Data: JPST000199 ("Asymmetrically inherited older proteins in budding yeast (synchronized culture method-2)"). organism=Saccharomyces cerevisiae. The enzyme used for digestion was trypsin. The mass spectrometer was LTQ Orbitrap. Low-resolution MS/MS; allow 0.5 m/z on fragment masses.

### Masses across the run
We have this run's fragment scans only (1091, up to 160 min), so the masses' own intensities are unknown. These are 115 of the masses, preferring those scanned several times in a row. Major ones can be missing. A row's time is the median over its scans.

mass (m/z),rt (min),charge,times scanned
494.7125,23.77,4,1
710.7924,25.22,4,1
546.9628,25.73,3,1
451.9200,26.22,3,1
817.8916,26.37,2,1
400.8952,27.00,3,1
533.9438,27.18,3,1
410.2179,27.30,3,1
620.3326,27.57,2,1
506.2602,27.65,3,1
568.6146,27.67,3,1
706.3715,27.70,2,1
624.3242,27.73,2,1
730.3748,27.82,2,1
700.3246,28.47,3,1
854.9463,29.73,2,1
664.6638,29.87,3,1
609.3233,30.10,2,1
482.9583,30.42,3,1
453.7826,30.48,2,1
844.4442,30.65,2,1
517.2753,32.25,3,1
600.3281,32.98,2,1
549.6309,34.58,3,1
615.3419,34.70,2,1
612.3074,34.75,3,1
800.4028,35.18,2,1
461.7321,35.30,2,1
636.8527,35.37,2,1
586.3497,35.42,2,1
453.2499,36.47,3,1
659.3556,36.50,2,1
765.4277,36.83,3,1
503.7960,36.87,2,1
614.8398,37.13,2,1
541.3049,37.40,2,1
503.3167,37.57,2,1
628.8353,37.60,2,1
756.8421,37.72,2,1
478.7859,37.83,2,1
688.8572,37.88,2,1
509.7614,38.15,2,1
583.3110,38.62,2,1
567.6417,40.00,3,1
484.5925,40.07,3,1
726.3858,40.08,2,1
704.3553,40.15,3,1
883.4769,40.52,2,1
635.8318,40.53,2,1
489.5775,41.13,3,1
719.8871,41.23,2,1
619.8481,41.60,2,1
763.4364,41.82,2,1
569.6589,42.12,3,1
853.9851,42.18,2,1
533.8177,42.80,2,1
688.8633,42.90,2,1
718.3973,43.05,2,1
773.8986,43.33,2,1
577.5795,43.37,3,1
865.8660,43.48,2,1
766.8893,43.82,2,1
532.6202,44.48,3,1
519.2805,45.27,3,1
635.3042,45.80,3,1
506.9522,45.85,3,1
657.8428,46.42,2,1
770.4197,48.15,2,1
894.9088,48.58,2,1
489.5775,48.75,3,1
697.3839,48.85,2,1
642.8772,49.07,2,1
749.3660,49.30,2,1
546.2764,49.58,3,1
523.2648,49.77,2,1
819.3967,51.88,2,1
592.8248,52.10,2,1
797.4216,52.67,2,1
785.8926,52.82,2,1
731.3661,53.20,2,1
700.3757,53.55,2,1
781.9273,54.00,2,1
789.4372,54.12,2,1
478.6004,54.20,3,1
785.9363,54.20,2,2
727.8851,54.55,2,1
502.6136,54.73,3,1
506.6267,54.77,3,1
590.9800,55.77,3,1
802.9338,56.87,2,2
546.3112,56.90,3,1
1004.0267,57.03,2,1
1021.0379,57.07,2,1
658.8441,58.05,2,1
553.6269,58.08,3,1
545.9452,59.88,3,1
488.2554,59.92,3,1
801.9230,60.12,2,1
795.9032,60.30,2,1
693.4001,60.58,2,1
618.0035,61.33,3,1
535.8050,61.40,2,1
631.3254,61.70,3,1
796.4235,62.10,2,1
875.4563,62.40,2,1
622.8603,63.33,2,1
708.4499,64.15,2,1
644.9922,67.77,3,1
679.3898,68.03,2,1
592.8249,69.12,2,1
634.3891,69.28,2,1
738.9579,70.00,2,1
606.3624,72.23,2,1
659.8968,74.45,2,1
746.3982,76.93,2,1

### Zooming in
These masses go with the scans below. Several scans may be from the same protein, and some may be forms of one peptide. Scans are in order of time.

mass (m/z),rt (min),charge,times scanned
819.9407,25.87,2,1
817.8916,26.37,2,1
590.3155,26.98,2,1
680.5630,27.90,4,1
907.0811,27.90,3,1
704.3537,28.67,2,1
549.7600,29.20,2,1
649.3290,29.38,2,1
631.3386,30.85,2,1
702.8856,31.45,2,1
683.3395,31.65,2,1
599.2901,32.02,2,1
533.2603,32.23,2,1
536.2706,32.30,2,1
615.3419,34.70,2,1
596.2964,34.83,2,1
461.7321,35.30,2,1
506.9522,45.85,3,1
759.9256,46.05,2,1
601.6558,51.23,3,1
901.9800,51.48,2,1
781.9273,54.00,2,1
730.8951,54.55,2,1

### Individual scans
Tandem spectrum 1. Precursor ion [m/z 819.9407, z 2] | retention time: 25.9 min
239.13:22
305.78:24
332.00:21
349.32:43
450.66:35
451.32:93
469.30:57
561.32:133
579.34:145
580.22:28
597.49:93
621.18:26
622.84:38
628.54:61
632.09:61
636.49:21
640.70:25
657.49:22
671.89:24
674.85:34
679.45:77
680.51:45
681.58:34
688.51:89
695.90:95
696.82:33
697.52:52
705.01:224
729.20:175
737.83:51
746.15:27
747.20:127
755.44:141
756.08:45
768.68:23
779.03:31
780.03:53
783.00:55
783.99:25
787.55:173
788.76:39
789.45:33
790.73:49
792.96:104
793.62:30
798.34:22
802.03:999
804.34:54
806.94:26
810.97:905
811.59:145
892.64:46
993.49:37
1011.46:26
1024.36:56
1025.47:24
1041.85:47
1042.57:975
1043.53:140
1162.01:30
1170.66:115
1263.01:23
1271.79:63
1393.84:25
Peptide: ETHTKPSETPATIVK (99%)
From: Nucleoporin NUP1 (NUP1, P20676)
Marked peaks: [(1042.57, "y10"), (810.97, "precursor-H2O²⁺"), (705.01, "y13²⁺"), (579.34, "b5-H2O"), (755.44, "y14²⁺"), (1043.53, "y10 isotope"), (747.20, "b14²⁺ or y14-NH3²⁺"), (1170.66, "y11"), (695.90, "y13-H2O²⁺"), (451.32, "b4-H2O"), (597.49, "b5"), (688.51, "b13-H2O²⁺"), (1271.79, "y12"), (628.54, "y6"), (469.30, "b4"), (993.49, "b9-H2O"), (1011.46, "b9"), (1393.84, "b13"), (636.49, "y12²⁺")]

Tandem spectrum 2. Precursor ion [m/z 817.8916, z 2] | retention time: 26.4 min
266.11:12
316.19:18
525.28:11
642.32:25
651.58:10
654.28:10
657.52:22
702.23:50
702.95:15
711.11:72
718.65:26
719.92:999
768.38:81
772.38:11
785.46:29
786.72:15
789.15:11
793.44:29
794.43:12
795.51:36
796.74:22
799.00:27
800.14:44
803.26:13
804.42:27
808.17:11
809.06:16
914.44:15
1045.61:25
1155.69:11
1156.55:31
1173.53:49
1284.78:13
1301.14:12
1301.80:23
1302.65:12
Peptide: VPHQQMEQGC(+57.02)SSLK(+6.02) (99%)
From: Peroxisomal membrane protein import receptor PEX19 (PEX19, Q07418)
Marked peaks: [(719.92, "y12²⁺"), (768.38, "y7-NH3 or y13²⁺"), (711.11, "y12-H2O²⁺"), (1173.53, "y10"), (1156.55, "y10-NH3"), (785.46, "y7"), (1045.61, "y9"), (1301.80, "y11"), (657.52, "y6"), (1302.65, "y11 isotope")]

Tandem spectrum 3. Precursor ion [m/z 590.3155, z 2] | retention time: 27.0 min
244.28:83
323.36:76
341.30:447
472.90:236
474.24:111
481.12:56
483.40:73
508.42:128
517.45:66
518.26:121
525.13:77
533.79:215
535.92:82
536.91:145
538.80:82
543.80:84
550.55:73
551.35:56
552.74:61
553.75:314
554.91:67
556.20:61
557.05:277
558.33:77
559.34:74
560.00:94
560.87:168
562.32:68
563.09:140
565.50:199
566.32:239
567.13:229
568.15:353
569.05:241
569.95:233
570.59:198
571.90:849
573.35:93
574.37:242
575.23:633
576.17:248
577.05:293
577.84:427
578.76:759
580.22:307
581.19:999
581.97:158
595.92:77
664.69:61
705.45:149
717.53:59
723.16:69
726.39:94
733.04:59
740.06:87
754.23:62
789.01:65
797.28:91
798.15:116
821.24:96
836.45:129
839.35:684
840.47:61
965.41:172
Peptide: ITEMHNIPPK (99%)
From: Nuclear polyadenylated RNA-binding protein 3 (NAB3, P38996)
Marked peaks: [(581.19, "precursor-H2O²⁺"), (839.35, "b7"), (341.30, "y3"), (568.15, "y5"), (533.79, "y9²⁺"), (965.41, "y8"), (705.45, "y6"), (836.45, "y7"), (821.24, "b7-H2O"), (726.39, "b6"), (244.28, "y2"), (483.40, "y8²⁺"), (840.47, "b7 isotope")]

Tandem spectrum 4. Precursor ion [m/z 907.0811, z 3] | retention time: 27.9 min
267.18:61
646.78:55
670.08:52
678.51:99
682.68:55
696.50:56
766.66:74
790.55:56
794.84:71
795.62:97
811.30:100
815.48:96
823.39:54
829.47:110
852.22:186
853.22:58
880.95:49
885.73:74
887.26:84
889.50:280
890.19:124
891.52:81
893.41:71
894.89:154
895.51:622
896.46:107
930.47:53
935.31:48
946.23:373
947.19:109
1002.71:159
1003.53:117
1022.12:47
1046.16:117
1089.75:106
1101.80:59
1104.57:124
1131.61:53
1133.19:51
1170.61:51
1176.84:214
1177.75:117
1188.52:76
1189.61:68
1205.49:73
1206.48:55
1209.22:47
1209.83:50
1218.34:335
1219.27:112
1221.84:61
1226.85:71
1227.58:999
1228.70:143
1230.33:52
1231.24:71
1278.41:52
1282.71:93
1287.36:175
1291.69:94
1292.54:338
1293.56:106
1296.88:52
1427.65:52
Peptide: HETSSSSITSGGGPAASTTSTHC(+57.02)SGNIK (99%)
From: Leucine-rich repeat-containing protein SOG2 (SOG2, Q08817)
Marked peaks: [(895.51, "y19²⁺"), (946.23, "y20²⁺"), (1292.54, "y12"), (1218.34, "y26-H2O²⁺"), (1176.84, "y25²⁺"), (852.22, "y18²⁺"), (1287.36, "b27²⁺"), (1002.71, "y21²⁺"), (1104.57, "y10"), (1046.16, "y22²⁺"), (829.47, "b8"), (1293.56, "y12 isotope"), (1089.75, "y23²⁺"), (811.30, "b8-H2O"), (678.51, "y6"), (815.48, "y7"), (1291.69, "y27²⁺"), (1282.71, "y27-H2O²⁺"), (1188.52, "b13"), (766.66, "y15²⁺"), (1205.49, "y11"), (794.84, "y16²⁺"), (893.41, "b20-H2O²⁺"), (1189.61, "b13 isotope"), (267.18, "b2"), (1101.80, "b23²⁺"), (646.78, "y12²⁺"), (1206.48, "y11 isotope"), (823.39, "y17²⁺"), (1131.61, "b12"), (930.47, "b9"), (1427.65, "b16"), (1133.19, "y24²⁺"), (1170.61, "b13-H2O")]

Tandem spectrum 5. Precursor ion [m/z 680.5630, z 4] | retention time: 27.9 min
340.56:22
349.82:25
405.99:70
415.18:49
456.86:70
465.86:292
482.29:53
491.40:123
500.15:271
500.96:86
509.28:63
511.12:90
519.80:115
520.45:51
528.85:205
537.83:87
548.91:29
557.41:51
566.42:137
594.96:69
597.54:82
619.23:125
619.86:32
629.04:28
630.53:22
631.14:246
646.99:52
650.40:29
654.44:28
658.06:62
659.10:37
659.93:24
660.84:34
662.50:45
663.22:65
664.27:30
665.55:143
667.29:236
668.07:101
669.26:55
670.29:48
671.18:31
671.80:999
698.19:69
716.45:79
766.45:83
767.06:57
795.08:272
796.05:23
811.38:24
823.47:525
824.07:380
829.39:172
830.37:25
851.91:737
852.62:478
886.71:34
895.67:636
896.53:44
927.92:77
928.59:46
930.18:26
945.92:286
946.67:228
The same neutral mass as scan 4, at another charge and at about the same time. Recurring here: that scan's b8, y15²⁺, y16²⁺, y17²⁺, y18²⁺, y19²⁺ and y20²⁺.
Peptide: HETSSSSITSGGGPAASTTSTHC(+57.02)SGNIK (90%)
From: Leucine-rich repeat-containing protein SOG2 (SOG2, Q08817)
Marked peaks: [(851.91, "y18²⁺"), (895.67, "y19²⁺"), (823.47, "y17²⁺"), (465.86, "b9²⁺"), (945.92, "y20²⁺"), (795.08, "y16²⁺"), (631.14, "y20³⁺"), (829.39, "b8"), (566.42, "b12²⁺"), (537.83, "b11²⁺"), (766.45, "y15²⁺"), (597.54, "y19³⁺"), (830.37, "b8 isotope"), (811.38, "b8-H2O")]

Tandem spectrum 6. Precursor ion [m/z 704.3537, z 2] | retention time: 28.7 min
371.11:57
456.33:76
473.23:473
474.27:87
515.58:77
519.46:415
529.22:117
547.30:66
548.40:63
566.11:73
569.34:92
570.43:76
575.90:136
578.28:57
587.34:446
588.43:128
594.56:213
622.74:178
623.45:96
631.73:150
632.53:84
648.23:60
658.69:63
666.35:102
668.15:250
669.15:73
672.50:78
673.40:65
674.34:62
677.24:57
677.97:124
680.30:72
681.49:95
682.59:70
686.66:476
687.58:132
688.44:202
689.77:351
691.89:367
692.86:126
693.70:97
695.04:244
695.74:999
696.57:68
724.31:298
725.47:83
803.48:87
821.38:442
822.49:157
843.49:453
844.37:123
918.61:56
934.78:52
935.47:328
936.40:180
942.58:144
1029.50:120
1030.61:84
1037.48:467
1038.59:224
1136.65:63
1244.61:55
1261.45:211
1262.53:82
Peptide: SGIIPSDNQSHPR (60%)
From: Lysine biosynthesis regulatory protein LYS14 (LYS14, P40971), if the peptide is right
Marked peaks: [(695.74, "precursor-H2O²⁺"), (1037.48, "y9"), (519.46, "y9²⁺"), (1038.59, "y9 isotope"), (575.90, "y10²⁺"), (1136.65, "b11"), (371.11, "b4")]

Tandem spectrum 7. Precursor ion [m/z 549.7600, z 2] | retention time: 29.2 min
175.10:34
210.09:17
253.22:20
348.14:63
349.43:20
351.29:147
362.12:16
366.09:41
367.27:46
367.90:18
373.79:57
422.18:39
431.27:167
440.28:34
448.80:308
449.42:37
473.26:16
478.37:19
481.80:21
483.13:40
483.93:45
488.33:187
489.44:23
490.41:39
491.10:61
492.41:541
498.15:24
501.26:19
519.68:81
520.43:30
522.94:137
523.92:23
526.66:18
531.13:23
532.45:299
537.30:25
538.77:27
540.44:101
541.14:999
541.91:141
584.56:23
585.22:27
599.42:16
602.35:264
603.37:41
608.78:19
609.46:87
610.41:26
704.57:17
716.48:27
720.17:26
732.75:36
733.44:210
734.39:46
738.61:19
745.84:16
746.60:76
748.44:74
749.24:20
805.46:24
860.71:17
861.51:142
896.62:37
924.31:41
Peptide: DSYMNHGLR(+6.02) (99%)
From: Phosphatidylethanolamine N-methyltransferase (CHO2, P05374)
Marked peaks: [(541.14, "precursor-H2O²⁺"), (492.41, "y8²⁺"), (448.80, "y7²⁺"), (602.35, "y5"), (733.44, "y6"), (488.33, "y4"), (351.29, "y3"), (748.44, "b6"), (348.14, "b3-H2O"), (734.39, "y6 isotope"), (367.27, "y6²⁺"), (366.09, "b3"), (603.37, "y5 isotope"), (896.62, "y7"), (175.10, "a2"), (716.48, "y6-NH3"), (805.46, "b7"), (489.44, "y4 isotope")]

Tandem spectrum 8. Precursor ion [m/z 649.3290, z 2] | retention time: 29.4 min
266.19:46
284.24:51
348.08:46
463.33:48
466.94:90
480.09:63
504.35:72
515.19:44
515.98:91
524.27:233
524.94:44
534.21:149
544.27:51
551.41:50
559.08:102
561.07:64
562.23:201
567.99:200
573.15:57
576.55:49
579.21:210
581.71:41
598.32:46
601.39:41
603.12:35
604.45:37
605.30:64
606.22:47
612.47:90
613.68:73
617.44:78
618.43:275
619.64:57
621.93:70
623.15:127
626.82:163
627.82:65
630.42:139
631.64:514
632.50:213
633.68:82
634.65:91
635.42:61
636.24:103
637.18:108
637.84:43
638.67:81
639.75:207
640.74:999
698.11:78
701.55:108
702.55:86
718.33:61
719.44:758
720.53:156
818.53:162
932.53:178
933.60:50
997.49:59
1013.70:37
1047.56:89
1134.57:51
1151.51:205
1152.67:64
Peptide: YSDNVTNTLHK(+6.02) (99%)
From: Chitin synthase 3 (CHS3, P29465)
Marked peaks: [(640.74, "precursor-H2O²⁺"), (719.44, "y6"), (618.43, "y5"), (524.27, "y9²⁺"), (579.21, "b5"), (562.23, "b5-NH3"), (567.99, "y10²⁺"), (932.53, "y8"), (818.53, "y7"), (720.53, "y6 isotope"), (466.94, "y8²⁺"), (1047.56, "y9"), (504.35, "y4"), (480.09, "b4"), (1134.57, "y10"), (933.60, "y8 isotope"), (348.08, "b3-H2O"), (601.39, "y5-NH3")]

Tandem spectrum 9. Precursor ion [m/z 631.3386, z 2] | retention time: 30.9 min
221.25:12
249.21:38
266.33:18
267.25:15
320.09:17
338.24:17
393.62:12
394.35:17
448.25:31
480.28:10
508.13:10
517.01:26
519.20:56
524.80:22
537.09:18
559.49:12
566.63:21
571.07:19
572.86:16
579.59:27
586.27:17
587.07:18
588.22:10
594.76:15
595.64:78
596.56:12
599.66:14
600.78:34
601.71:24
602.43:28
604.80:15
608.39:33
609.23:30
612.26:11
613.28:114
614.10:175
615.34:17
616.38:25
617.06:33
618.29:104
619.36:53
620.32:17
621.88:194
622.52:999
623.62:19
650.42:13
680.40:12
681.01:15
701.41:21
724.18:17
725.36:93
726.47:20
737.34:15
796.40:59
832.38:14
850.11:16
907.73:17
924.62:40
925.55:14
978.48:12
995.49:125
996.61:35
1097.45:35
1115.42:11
Peptide: EHAQAVTMQLK(+6.02) (99%)
From: Protein GDS1 (GDS1, P41913)
Marked peaks: [(622.52, "precursor-H2O²⁺"), (995.49, "y9"), (618.29, "b6-H2O"), (725.36, "y6"), (796.40, "y7"), (519.20, "b5-H2O"), (996.61, "y9 isotope"), (608.39, "y5-H2O"), (448.25, "b4-H2O"), (726.47, "y6 isotope")]

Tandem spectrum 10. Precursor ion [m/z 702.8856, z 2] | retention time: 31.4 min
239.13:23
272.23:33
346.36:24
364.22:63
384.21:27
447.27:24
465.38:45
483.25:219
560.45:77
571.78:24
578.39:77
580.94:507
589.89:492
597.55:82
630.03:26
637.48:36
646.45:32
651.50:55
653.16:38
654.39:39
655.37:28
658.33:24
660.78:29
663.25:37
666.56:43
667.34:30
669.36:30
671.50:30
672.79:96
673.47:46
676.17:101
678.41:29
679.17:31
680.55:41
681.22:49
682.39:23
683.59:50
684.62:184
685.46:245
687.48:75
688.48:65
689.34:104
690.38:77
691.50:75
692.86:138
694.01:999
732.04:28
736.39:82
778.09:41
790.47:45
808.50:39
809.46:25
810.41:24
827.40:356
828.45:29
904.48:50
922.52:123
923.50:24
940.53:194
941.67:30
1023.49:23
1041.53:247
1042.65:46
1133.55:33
Peptide: LLHTIETNPNPR (99%)
From: Autophagy-related protein 18 (ATG18, P43601)
Marked peaks: [(694.01, "precursor-H2O²⁺"), (580.94, "y10-H2O²⁺"), (589.89, "y10²⁺"), (827.40, "y7"), (1041.53, "y9"), (483.25, "y4"), (940.53, "y8"), (922.52, "b8"), (689.34, "b6-H2O"), (560.45, "b5-H2O"), (578.39, "b5"), (364.22, "b3"), (904.48, "b8-H2O"), (1042.65, "y9 isotope"), (790.47, "b7-H2O"), (465.38, "b4"), (808.50, "b7"), (272.23, "y2"), (1133.55, "b10"), (646.45, "y11²⁺"), (941.67, "y8 isotope"), (828.45, "y7 isotope"), (346.36, "b3-H2O"), (447.27, "b4-H2O"), (1023.49, "y9-H2O")]

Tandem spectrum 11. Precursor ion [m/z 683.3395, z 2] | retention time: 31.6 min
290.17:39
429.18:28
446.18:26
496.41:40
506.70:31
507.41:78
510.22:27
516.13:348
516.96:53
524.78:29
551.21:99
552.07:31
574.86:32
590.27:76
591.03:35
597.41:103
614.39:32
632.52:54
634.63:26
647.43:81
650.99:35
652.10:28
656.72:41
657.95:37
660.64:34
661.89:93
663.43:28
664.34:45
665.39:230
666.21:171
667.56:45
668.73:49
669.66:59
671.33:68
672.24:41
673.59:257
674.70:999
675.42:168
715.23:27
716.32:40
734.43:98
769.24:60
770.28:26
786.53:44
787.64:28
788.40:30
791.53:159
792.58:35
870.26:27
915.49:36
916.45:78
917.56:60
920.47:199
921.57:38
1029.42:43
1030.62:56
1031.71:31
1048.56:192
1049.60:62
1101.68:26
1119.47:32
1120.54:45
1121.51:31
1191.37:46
Peptide: WMQEGHTTTLR(+6.02) (99%)
From: CDC25-like phosphatase YCH1 (YCH1, P42937)
Marked peaks: [(674.70, "precursor-H2O²⁺"), (516.13, "y9-H2O²⁺"), (920.47, "y8"), (1048.56, "y9"), (791.53, "y7"), (597.41, "y5"), (734.43, "y6"), (590.27, "y10²⁺"), (1049.60, "y9 isotope"), (769.24, "b6"), (1030.62, "y9-H2O"), (496.41, "y4"), (290.17, "a2"), (921.57, "y8 isotope"), (792.58, "y7 isotope"), (1031.71, "y9-H2O isotope"), (524.78, "y9²⁺"), (429.18, "b3-NH3"), (446.18, "b3"), (770.28, "b6 isotope")]

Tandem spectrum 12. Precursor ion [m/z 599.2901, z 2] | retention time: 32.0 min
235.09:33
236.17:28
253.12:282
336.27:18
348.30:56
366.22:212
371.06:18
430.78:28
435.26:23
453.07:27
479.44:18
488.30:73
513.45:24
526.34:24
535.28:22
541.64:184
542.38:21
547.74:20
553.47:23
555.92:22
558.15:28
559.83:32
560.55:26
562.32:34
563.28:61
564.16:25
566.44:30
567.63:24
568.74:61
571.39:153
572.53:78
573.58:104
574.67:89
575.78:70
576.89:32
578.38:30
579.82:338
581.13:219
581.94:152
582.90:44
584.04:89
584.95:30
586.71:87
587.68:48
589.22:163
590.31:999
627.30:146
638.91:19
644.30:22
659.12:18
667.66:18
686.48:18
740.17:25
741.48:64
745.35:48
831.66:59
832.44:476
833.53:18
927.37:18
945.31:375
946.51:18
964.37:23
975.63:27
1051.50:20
Peptide: DHISTMC(+57.02)LSK(+6.02) (99%)
From: Translation initiation factor eIF2B subunit epsilon (GCD6, P32501)
Marked peaks: [(590.31, "precursor-H2O²⁺"), (832.44, "y7"), (945.31, "y8"), (253.12, "b2"), (366.22, "b3"), (541.64, "y9²⁺"), (627.30, "y5-NH3"), (348.30, "b3-H2O"), (745.35, "y6"), (235.09, "b2-H2O"), (513.45, "y4"), (435.26, "b4-H2O"), (644.30, "y5"), (946.51, "y8 isotope"), (833.53, "y7 isotope")]

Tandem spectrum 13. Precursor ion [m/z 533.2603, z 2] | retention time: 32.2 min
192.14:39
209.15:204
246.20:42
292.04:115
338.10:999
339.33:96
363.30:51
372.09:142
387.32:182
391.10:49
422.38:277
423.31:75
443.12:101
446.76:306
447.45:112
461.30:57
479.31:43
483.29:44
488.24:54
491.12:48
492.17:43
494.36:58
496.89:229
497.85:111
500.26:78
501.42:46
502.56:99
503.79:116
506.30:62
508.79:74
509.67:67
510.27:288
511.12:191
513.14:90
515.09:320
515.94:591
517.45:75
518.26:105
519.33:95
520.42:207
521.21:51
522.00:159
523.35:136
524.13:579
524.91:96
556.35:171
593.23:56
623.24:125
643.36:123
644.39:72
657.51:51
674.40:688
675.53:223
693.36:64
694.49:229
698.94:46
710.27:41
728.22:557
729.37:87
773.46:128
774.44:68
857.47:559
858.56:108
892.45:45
Peptide: AHYALGDYR (99%)
From: RNA polymerase-associated protein CTR9 (CTR9, P89105)
Marked peaks: [(338.10, "y2"), (524.13, "precursor-H2O²⁺"), (857.47, "y7"), (728.22, "b7"), (510.27, "y4"), (694.49, "y6"), (209.15, "b2"), (556.35, "b5"), (372.09, "b3"), (623.24, "y5"), (858.56, "y7 isotope"), (443.12, "b4"), (729.37, "b7 isotope"), (710.27, "b7-H2O")]

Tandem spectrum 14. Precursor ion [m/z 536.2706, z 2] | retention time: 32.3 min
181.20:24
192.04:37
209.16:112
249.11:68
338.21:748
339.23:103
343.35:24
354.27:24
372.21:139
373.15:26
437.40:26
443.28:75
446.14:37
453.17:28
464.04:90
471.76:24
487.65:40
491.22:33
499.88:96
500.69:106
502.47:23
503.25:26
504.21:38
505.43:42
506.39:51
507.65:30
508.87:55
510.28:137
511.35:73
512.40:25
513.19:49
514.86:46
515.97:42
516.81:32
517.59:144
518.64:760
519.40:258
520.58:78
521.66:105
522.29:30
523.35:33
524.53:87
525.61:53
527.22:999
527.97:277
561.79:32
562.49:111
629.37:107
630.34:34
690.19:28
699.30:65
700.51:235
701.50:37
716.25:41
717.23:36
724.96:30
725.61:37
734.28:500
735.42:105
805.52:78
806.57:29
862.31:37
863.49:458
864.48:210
Compared with scan 13, the neutral mass is about 6.02 Da heavier. Recurring here: that scan's b2, b3 and b4. Shifted by that mass: that scan's y5 to 629.37, y6 to 700.51, y7 to 863.49.
Peptide: AHYALGDYR(+6.02) (99%)
From: RNA polymerase-associated protein CTR9 (CTR9, P89105)
Marked peaks: [(527.22, "precursor-H2O²⁺"), (863.49, "y7"), (700.51, "y6"), (864.48, "y7 isotope"), (372.21, "b3"), (209.16, "b2"), (629.37, "y5"), (500.69, "y8²⁺"), (443.28, "b4"), (701.50, "y6 isotope"), (630.34, "y5 isotope"), (373.15, "b3 isotope"), (354.27, "b3-H2O")]

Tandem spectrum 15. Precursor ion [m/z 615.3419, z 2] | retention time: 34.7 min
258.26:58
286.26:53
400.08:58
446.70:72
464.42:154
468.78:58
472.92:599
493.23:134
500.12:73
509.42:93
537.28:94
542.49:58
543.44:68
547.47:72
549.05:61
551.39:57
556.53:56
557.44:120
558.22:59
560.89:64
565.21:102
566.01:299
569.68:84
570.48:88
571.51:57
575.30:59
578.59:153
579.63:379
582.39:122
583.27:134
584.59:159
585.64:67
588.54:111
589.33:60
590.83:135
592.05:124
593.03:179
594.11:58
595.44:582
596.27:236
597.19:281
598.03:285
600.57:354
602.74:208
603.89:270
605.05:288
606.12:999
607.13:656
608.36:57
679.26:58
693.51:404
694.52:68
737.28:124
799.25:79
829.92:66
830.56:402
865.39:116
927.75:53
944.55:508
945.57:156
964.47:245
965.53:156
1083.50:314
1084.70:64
Peptide: VWNHAEQVLK(+6.02) (99%)
From: Threonine--tRNA ligase, mitochondrial (MST1, P07236)
Marked peaks: [(606.12, "precursor-H2O²⁺"), (472.92, "y8²⁺"), (944.55, "y8"), (693.51, "y6"), (830.56, "y7"), (566.01, "y9²⁺"), (964.47, "b8"), (945.57, "y8 isotope"), (965.53, "b8 isotope"), (493.23, "y4"), (737.28, "b6"), (865.39, "b7"), (537.28, "b4"), (509.42, "a4"), (694.52, "y6 isotope"), (400.08, "b3"), (258.26, "a2"), (286.26, "b2")]

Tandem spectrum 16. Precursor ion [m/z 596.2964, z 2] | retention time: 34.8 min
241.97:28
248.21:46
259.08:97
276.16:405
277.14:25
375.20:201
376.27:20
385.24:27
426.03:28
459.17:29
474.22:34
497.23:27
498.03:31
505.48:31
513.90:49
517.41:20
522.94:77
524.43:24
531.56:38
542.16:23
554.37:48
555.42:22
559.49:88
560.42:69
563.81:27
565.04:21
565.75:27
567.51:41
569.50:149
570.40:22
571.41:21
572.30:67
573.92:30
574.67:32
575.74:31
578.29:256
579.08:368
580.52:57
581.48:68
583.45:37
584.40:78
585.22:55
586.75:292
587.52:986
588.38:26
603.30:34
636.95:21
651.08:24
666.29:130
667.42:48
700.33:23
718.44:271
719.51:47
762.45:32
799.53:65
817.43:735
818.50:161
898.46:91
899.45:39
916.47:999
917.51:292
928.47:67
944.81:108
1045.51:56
Peptide: FQVVDSMHTK (99%)
From: Myosin-4 (MYO4, P32492)
Marked peaks: [(916.47, "y8"), (587.52, "precursor-H2O²⁺"), (817.43, "y7"), (276.16, "b2"), (917.51, "y8 isotope"), (718.44, "y6"), (375.20, "b3"), (818.50, "y7 isotope"), (259.08, "b2-NH3"), (898.46, "y8-H2O"), (572.30, "b5-NH3"), (1045.51, "b9"), (719.51, "y6 isotope"), (474.22, "b4"), (603.30, "y5"), (385.24, "y3"), (700.33, "y6-H2O"), (376.27, "b3 isotope")]

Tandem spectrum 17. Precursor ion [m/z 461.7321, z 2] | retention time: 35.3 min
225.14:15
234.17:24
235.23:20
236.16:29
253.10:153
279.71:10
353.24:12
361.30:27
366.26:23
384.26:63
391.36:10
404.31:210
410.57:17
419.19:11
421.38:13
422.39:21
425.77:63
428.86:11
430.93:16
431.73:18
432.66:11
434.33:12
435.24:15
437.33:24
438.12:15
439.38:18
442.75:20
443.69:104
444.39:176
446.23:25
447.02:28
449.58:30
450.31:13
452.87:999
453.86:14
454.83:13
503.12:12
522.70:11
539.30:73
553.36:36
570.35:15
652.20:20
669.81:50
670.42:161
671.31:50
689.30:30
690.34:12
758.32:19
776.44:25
Peptide: DHMWLSK(+6.02) (98%)
From: Actin-related protein 2 (ARP2, P32381)
Marked peaks: [(452.87, "precursor-H2O²⁺"), (404.31, "y6²⁺"), (670.42, "y5"), (253.10, "b2"), (539.30, "y4"), (384.26, "b3"), (671.31, "y5 isotope"), (366.26, "b3-H2O")]

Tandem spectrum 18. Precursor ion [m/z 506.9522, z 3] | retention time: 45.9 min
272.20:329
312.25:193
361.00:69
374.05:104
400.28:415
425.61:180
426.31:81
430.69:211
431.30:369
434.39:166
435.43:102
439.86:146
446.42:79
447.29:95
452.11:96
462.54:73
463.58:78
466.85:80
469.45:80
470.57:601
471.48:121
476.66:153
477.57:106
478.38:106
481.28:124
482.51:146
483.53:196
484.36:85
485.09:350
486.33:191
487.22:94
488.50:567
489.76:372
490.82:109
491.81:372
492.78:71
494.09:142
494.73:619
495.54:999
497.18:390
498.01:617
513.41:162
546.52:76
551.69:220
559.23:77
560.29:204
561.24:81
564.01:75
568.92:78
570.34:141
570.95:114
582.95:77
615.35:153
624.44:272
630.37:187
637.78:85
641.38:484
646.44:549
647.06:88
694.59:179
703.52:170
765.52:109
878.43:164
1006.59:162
Peptide: LNTGHEILQIQPR (99%)
From: Carnitine O-acetyltransferase YAT2 (YAT2, P40017)
Marked peaks: [(646.44, "y11²⁺"), (641.38, "y5"), (400.28, "y3"), (272.20, "y2"), (624.44, "b11²⁺ or y5-NH3"), (560.29, "b10²⁺"), (703.52, "y12²⁺"), (434.39, "y7²⁺"), (878.43, "b8"), (513.41, "y4"), (1006.59, "b9"), (439.86, "b8²⁺"), (765.52, "b7"), (469.45, "y12³⁺")]

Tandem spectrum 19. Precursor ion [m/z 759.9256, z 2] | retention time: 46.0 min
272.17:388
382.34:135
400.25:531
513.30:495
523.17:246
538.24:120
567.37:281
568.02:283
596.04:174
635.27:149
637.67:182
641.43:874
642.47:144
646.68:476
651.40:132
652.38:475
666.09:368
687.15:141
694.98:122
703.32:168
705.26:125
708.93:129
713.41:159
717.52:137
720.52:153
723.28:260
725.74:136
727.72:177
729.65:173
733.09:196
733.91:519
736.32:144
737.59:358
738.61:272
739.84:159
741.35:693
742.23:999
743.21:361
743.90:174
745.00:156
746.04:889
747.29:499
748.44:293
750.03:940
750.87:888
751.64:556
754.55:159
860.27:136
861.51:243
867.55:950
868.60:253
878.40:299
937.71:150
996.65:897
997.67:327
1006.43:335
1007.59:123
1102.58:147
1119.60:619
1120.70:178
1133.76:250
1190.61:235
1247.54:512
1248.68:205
Same neutral mass as scan 18, in a different charge state and at about the same time. Shared peaks include that scan's b8, b9, y2, y3, y4, y5, y11²⁺ and y12²⁺.
Peptide: LNTGHEILQIQPR (99%)
From: Carnitine O-acetyltransferase YAT2 (YAT2, P40017)
Marked peaks: [(867.55, "y7"), (996.65, "y8"), (641.43, "y5"), (1119.60, "b10"), (400.25, "y3"), (1247.54, "b11"), (747.29, "b7-H2O"), (513.30, "y4"), (646.68, "y11²⁺"), (652.38, "b6"), (272.17, "y2"), (1006.43, "b9"), (997.67, "y8 isotope"), (878.40, "b8"), (748.44, "b7-H2O isotope"), (567.37, "y9²⁺"), (868.60, "y7 isotope"), (1133.76, "y9"), (523.17, "b5"), (861.51, "b8-NH3"), (1190.61, "y10"), (1248.68, "b11 isotope"), (1120.70, "b10 isotope"), (596.04, "y10²⁺"), (703.32, "y12²⁺"), (754.55, "y6"), (635.27, "b6-NH3"), (1102.58, "b10-NH3"), (642.47, "y5 isotope"), (382.34, "y3-H2O"), (1007.59, "b9 isotope")]

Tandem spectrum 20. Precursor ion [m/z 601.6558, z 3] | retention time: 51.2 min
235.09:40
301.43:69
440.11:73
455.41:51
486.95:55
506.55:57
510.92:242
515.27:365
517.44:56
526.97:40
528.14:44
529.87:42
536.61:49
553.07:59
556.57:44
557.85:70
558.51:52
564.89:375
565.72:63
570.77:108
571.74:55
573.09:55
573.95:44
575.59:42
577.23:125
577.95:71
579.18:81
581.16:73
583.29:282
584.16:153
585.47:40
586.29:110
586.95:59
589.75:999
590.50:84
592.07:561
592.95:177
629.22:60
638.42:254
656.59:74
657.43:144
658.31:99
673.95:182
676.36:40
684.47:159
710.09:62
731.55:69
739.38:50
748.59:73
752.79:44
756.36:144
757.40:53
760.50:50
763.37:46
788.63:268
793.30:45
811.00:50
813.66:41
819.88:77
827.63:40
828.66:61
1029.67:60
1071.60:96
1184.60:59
Peptide: QVNDAFVGGSNIPHTLK(+6.02) (99%)
From: Regulatory protein PHO2 (PHO2, P07269)
Marked peaks: [(564.89, "y11²⁺"), (515.27, "y10²⁺"), (583.29, "y5-H2O"), (788.63, "y15²⁺"), (638.42, "y12²⁺"), (673.95, "y13²⁺"), (756.36, "b7-H2O"), (657.43, "b6-H2O"), (1071.60, "b11-H2O"), (731.55, "y14²⁺"), (1029.67, "y10"), (1184.60, "b12-H2O"), (486.95, "y9²⁺"), (528.14, "b5")]

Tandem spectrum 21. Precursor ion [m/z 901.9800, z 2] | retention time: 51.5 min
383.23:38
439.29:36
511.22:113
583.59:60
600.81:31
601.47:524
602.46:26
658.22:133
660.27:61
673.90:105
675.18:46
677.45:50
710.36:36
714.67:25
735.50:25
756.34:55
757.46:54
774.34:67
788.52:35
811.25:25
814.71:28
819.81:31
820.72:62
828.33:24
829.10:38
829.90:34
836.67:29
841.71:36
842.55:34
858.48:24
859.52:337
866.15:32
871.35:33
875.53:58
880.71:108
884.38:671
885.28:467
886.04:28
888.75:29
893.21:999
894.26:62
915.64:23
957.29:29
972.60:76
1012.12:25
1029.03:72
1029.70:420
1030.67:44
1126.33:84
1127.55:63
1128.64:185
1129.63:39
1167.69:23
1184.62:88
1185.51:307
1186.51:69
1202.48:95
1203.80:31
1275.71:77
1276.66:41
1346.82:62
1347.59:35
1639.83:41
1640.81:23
Same neutral mass as scan 20, in a different charge state and at about the same time. Recurring here: scan 20's y10, y13²⁺ and y15²⁺.
Peptide: QVNDAFVGGSNIPHTLK(+6.02) (99%)
From: Regulatory protein PHO2 (PHO2, P07269)
Marked peaks: [(893.21, "precursor-H2O²⁺"), (601.47, "y5"), (1029.70, "y10"), (1185.51, "b12-NH3"), (1128.64, "y11"), (658.22, "b6-NH3"), (511.22, "b5-NH3"), (673.90, "y13²⁺"), (1202.48, "b12"), (1184.62, "b12-H2O"), (1275.71, "y12"), (972.60, "y9"), (1186.51, "b12-NH3 isotope"), (774.34, "b7"), (1346.82, "y13"), (756.34, "b7-H2O"), (675.18, "b6"), (1030.67, "y10 isotope"), (1276.66, "y12 isotope"), (1129.63, "y11 isotope"), (439.29, "b4-H2O"), (788.52, "y15²⁺"), (871.35, "b9-NH3"), (602.46, "y5 isotope"), (714.67, "y6"), (828.33, "y7"), (915.64, "y8")]

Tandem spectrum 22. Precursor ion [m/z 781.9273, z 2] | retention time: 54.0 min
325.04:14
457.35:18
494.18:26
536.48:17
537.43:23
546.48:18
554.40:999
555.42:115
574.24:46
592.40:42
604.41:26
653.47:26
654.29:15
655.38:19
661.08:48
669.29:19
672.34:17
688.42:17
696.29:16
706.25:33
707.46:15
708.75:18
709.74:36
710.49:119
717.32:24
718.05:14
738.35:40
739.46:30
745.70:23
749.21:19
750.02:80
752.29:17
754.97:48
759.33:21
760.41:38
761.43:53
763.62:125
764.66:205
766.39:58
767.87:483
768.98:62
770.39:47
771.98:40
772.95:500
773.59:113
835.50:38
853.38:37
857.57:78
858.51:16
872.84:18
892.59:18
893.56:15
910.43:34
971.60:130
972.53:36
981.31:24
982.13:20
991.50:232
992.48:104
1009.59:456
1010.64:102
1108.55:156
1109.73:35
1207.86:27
Peptide: ELLVHNFGVPPNAR (99%)
From: Ribosome biogenesis protein BRX1 (BRX1, Q08235)
Marked peaks: [(554.40, "y5"), (772.95, "precursor-H2O²⁺"), (1009.59, "b9"), (991.50, "b9-H2O"), (1108.55, "y10"), (971.60, "y9"), (710.49, "y7"), (555.42, "y5 isotope"), (992.48, "b9-H2O isotope"), (1010.64, "b9 isotope"), (857.57, "y8"), (661.08, "y12²⁺"), (592.40, "b5"), (835.50, "b7-H2O"), (972.53, "y9 isotope"), (1109.73, "y10 isotope"), (910.43, "b8"), (1207.86, "y11"), (604.41, "y11²⁺"), (653.47, "y6"), (537.43, "y5-NH3"), (892.59, "b8-H2O"), (457.35, "y4"), (858.51, "y8 isotope"), (654.29, "y6 isotope")]

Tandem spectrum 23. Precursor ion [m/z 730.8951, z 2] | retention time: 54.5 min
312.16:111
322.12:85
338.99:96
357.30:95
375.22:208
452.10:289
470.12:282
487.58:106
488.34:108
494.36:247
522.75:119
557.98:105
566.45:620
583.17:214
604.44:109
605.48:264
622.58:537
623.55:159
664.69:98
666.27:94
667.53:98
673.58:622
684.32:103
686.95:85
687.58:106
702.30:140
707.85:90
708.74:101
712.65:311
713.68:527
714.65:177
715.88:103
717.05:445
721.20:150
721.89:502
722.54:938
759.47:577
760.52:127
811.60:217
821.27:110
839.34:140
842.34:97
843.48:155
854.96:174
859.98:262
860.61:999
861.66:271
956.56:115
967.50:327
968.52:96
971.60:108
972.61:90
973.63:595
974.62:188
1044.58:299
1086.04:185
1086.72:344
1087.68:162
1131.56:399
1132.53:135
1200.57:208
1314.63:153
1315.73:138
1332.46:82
Peptide: DTISAITHQLNNK(+6.02) (99%)
From: DNA-directed RNA polymerase III subunit RPC8 (RPC25, P35718)
Marked peaks: [(860.61, "y7"), (673.58, "y12²⁺"), (566.45, "y10²⁺"), (973.63, "y8"), (759.47, "y6"), (622.58, "y5"), (721.89, "precursor-H2O²⁺"), (1131.56, "y10"), (967.50, "b9"), (1044.58, "y9"), (470.12, "b5-H2O"), (861.66, "y7 isotope"), (494.36, "y4"), (974.62, "y8 isotope"), (623.55, "y5 isotope"), (843.48, "y7-NH3"), (839.34, "b8"), (702.30, "b7"), (1132.53, "y10 isotope"), (760.52, "y6 isotope"), (956.56, "y8-NH3"), (312.16, "b3-H2O"), (604.44, "y5-H2O"), (488.34, "b5"), (487.58, "y8²⁺"), (684.32, "b7-H2O"), (968.52, "b9 isotope")]

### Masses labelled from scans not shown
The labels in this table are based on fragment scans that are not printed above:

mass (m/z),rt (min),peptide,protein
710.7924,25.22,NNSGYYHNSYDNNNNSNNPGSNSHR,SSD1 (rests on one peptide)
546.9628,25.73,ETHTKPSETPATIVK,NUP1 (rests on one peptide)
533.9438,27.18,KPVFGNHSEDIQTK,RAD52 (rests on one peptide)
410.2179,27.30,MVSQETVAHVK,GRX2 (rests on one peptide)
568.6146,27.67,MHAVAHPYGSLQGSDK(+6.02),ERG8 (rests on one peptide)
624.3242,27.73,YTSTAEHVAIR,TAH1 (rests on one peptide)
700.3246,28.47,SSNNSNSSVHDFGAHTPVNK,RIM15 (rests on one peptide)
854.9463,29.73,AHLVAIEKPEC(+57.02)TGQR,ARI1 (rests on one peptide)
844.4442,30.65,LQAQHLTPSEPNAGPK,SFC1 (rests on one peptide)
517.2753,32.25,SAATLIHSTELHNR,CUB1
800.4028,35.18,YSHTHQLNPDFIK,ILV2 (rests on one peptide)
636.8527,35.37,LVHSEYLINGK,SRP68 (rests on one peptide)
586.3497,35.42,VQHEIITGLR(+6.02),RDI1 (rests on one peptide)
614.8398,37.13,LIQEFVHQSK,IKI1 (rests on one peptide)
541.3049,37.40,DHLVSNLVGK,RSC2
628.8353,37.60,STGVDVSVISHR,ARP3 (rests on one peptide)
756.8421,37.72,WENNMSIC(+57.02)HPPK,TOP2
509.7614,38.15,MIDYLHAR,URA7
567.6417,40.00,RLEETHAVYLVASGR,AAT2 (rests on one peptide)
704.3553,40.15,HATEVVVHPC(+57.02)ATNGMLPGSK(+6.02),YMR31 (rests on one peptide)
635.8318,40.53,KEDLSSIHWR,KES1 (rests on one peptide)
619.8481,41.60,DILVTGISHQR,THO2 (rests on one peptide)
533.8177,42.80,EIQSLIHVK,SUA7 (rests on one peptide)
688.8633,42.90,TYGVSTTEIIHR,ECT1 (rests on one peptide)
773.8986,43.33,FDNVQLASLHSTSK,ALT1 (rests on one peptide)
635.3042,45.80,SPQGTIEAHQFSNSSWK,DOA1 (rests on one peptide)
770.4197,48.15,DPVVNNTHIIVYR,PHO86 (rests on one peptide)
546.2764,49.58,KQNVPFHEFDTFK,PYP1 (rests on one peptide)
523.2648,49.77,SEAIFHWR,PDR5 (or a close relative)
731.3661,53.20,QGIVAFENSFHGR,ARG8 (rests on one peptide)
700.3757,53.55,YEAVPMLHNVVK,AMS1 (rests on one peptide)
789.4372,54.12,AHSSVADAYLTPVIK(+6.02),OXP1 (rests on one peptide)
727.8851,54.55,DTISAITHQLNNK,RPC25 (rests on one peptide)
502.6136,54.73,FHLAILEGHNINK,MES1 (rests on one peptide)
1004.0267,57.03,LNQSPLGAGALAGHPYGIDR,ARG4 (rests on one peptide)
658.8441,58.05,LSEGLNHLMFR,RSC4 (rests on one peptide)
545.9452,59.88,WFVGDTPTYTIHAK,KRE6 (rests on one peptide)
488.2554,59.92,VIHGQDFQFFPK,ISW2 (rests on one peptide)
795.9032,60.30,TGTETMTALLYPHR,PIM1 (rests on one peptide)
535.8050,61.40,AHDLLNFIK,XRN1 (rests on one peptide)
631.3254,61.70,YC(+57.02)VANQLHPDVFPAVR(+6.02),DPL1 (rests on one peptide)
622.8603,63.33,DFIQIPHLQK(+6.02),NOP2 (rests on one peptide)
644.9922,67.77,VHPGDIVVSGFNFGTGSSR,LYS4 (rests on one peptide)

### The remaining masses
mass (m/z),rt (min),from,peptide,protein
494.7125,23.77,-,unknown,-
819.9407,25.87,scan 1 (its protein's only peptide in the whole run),ETHTKPSETPATIVK,NUP1 (rests on one peptide)
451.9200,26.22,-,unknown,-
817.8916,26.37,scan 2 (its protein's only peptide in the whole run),VPHQQMEQGC(+57.02)SSLK(+6.02),PEX19 (rests on one peptide)
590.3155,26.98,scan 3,ITEMHNIPPK,NAB3
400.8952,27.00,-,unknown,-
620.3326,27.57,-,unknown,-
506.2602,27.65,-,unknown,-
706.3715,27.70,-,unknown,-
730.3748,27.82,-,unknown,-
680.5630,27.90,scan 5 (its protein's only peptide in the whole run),HETSSSSITSGGGPAASTTSTHC(+57.02)SGNIK,SOG2 (rests on one peptide)
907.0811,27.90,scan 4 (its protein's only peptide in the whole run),HETSSSSITSGGGPAASTTSTHC(+57.02)SGNIK,SOG2 (rests on one peptide)
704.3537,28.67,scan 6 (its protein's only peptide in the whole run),SGIIPSDNQSHPR (uncertain),"LYS14, if the peptide is right (rests on one peptide)"
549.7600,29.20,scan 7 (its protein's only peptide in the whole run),DSYMNHGLR(+6.02),CHO2 (rests on one peptide)
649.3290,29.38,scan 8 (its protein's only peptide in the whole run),YSDNVTNTLHK(+6.02),CHS3 (rests on one peptide)
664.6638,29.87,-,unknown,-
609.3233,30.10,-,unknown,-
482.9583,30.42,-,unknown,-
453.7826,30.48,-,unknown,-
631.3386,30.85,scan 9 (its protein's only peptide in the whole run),EHAQAVTMQLK(+6.02),GDS1 (rests on one peptide)
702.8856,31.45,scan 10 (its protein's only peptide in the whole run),LLHTIETNPNPR,ATG18 (rests on one peptide)
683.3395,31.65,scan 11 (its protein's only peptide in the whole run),WMQEGHTTTLR(+6.02),YCH1 (rests on one peptide)
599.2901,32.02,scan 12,DHISTMC(+57.02)LSK(+6.02),GCD6
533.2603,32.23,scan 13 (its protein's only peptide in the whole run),AHYALGDYR,CTR9 (rests on one peptide)
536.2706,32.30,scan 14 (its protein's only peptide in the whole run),AHYALGDYR(+6.02),CTR9 (rests on one peptide)
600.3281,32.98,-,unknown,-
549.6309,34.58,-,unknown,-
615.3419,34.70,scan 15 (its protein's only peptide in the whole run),VWNHAEQVLK(+6.02),MST1 (rests on one peptide)
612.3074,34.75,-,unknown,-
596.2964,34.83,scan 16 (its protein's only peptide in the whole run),FQVVDSMHTK,MYO4 (rests on one peptide)
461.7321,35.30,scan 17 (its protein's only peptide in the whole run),DHMWLSK(+6.02),ARP2 (rests on one peptide)
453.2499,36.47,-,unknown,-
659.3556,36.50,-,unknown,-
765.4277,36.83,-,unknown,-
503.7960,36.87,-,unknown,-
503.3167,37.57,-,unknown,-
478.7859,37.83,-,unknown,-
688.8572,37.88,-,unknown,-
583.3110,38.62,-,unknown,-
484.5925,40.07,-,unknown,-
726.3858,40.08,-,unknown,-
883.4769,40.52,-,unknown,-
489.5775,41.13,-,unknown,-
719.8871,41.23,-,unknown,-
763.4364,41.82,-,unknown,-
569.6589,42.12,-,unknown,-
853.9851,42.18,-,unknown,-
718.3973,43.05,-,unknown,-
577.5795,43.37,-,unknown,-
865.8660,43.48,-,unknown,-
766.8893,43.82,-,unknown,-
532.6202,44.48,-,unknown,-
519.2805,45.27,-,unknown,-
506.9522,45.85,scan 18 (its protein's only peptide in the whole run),LNTGHEILQIQPR,YAT2 (rests on one peptide)
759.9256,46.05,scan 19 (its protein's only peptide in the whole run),LNTGHEILQIQPR,YAT2 (rests on one peptide)
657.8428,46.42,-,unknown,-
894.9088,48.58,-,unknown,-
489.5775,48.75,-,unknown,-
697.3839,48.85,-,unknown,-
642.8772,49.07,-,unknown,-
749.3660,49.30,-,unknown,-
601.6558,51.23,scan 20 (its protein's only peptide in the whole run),QVNDAFVGGSNIPHTLK(+6.02),PHO2 (rests on one peptide)
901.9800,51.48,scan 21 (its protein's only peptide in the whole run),QVNDAFVGGSNIPHTLK(+6.02),PHO2 (rests on one peptide)
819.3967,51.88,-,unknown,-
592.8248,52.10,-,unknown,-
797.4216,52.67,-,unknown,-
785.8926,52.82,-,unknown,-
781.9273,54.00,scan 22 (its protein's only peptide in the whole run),ELLVHNFGVPPNAR,BRX1 (rests on one peptide)
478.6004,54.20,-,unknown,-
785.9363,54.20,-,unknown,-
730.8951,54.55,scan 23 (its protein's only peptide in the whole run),DTISAITHQLNNK(+6.02),RPC25 (rests on one peptide)
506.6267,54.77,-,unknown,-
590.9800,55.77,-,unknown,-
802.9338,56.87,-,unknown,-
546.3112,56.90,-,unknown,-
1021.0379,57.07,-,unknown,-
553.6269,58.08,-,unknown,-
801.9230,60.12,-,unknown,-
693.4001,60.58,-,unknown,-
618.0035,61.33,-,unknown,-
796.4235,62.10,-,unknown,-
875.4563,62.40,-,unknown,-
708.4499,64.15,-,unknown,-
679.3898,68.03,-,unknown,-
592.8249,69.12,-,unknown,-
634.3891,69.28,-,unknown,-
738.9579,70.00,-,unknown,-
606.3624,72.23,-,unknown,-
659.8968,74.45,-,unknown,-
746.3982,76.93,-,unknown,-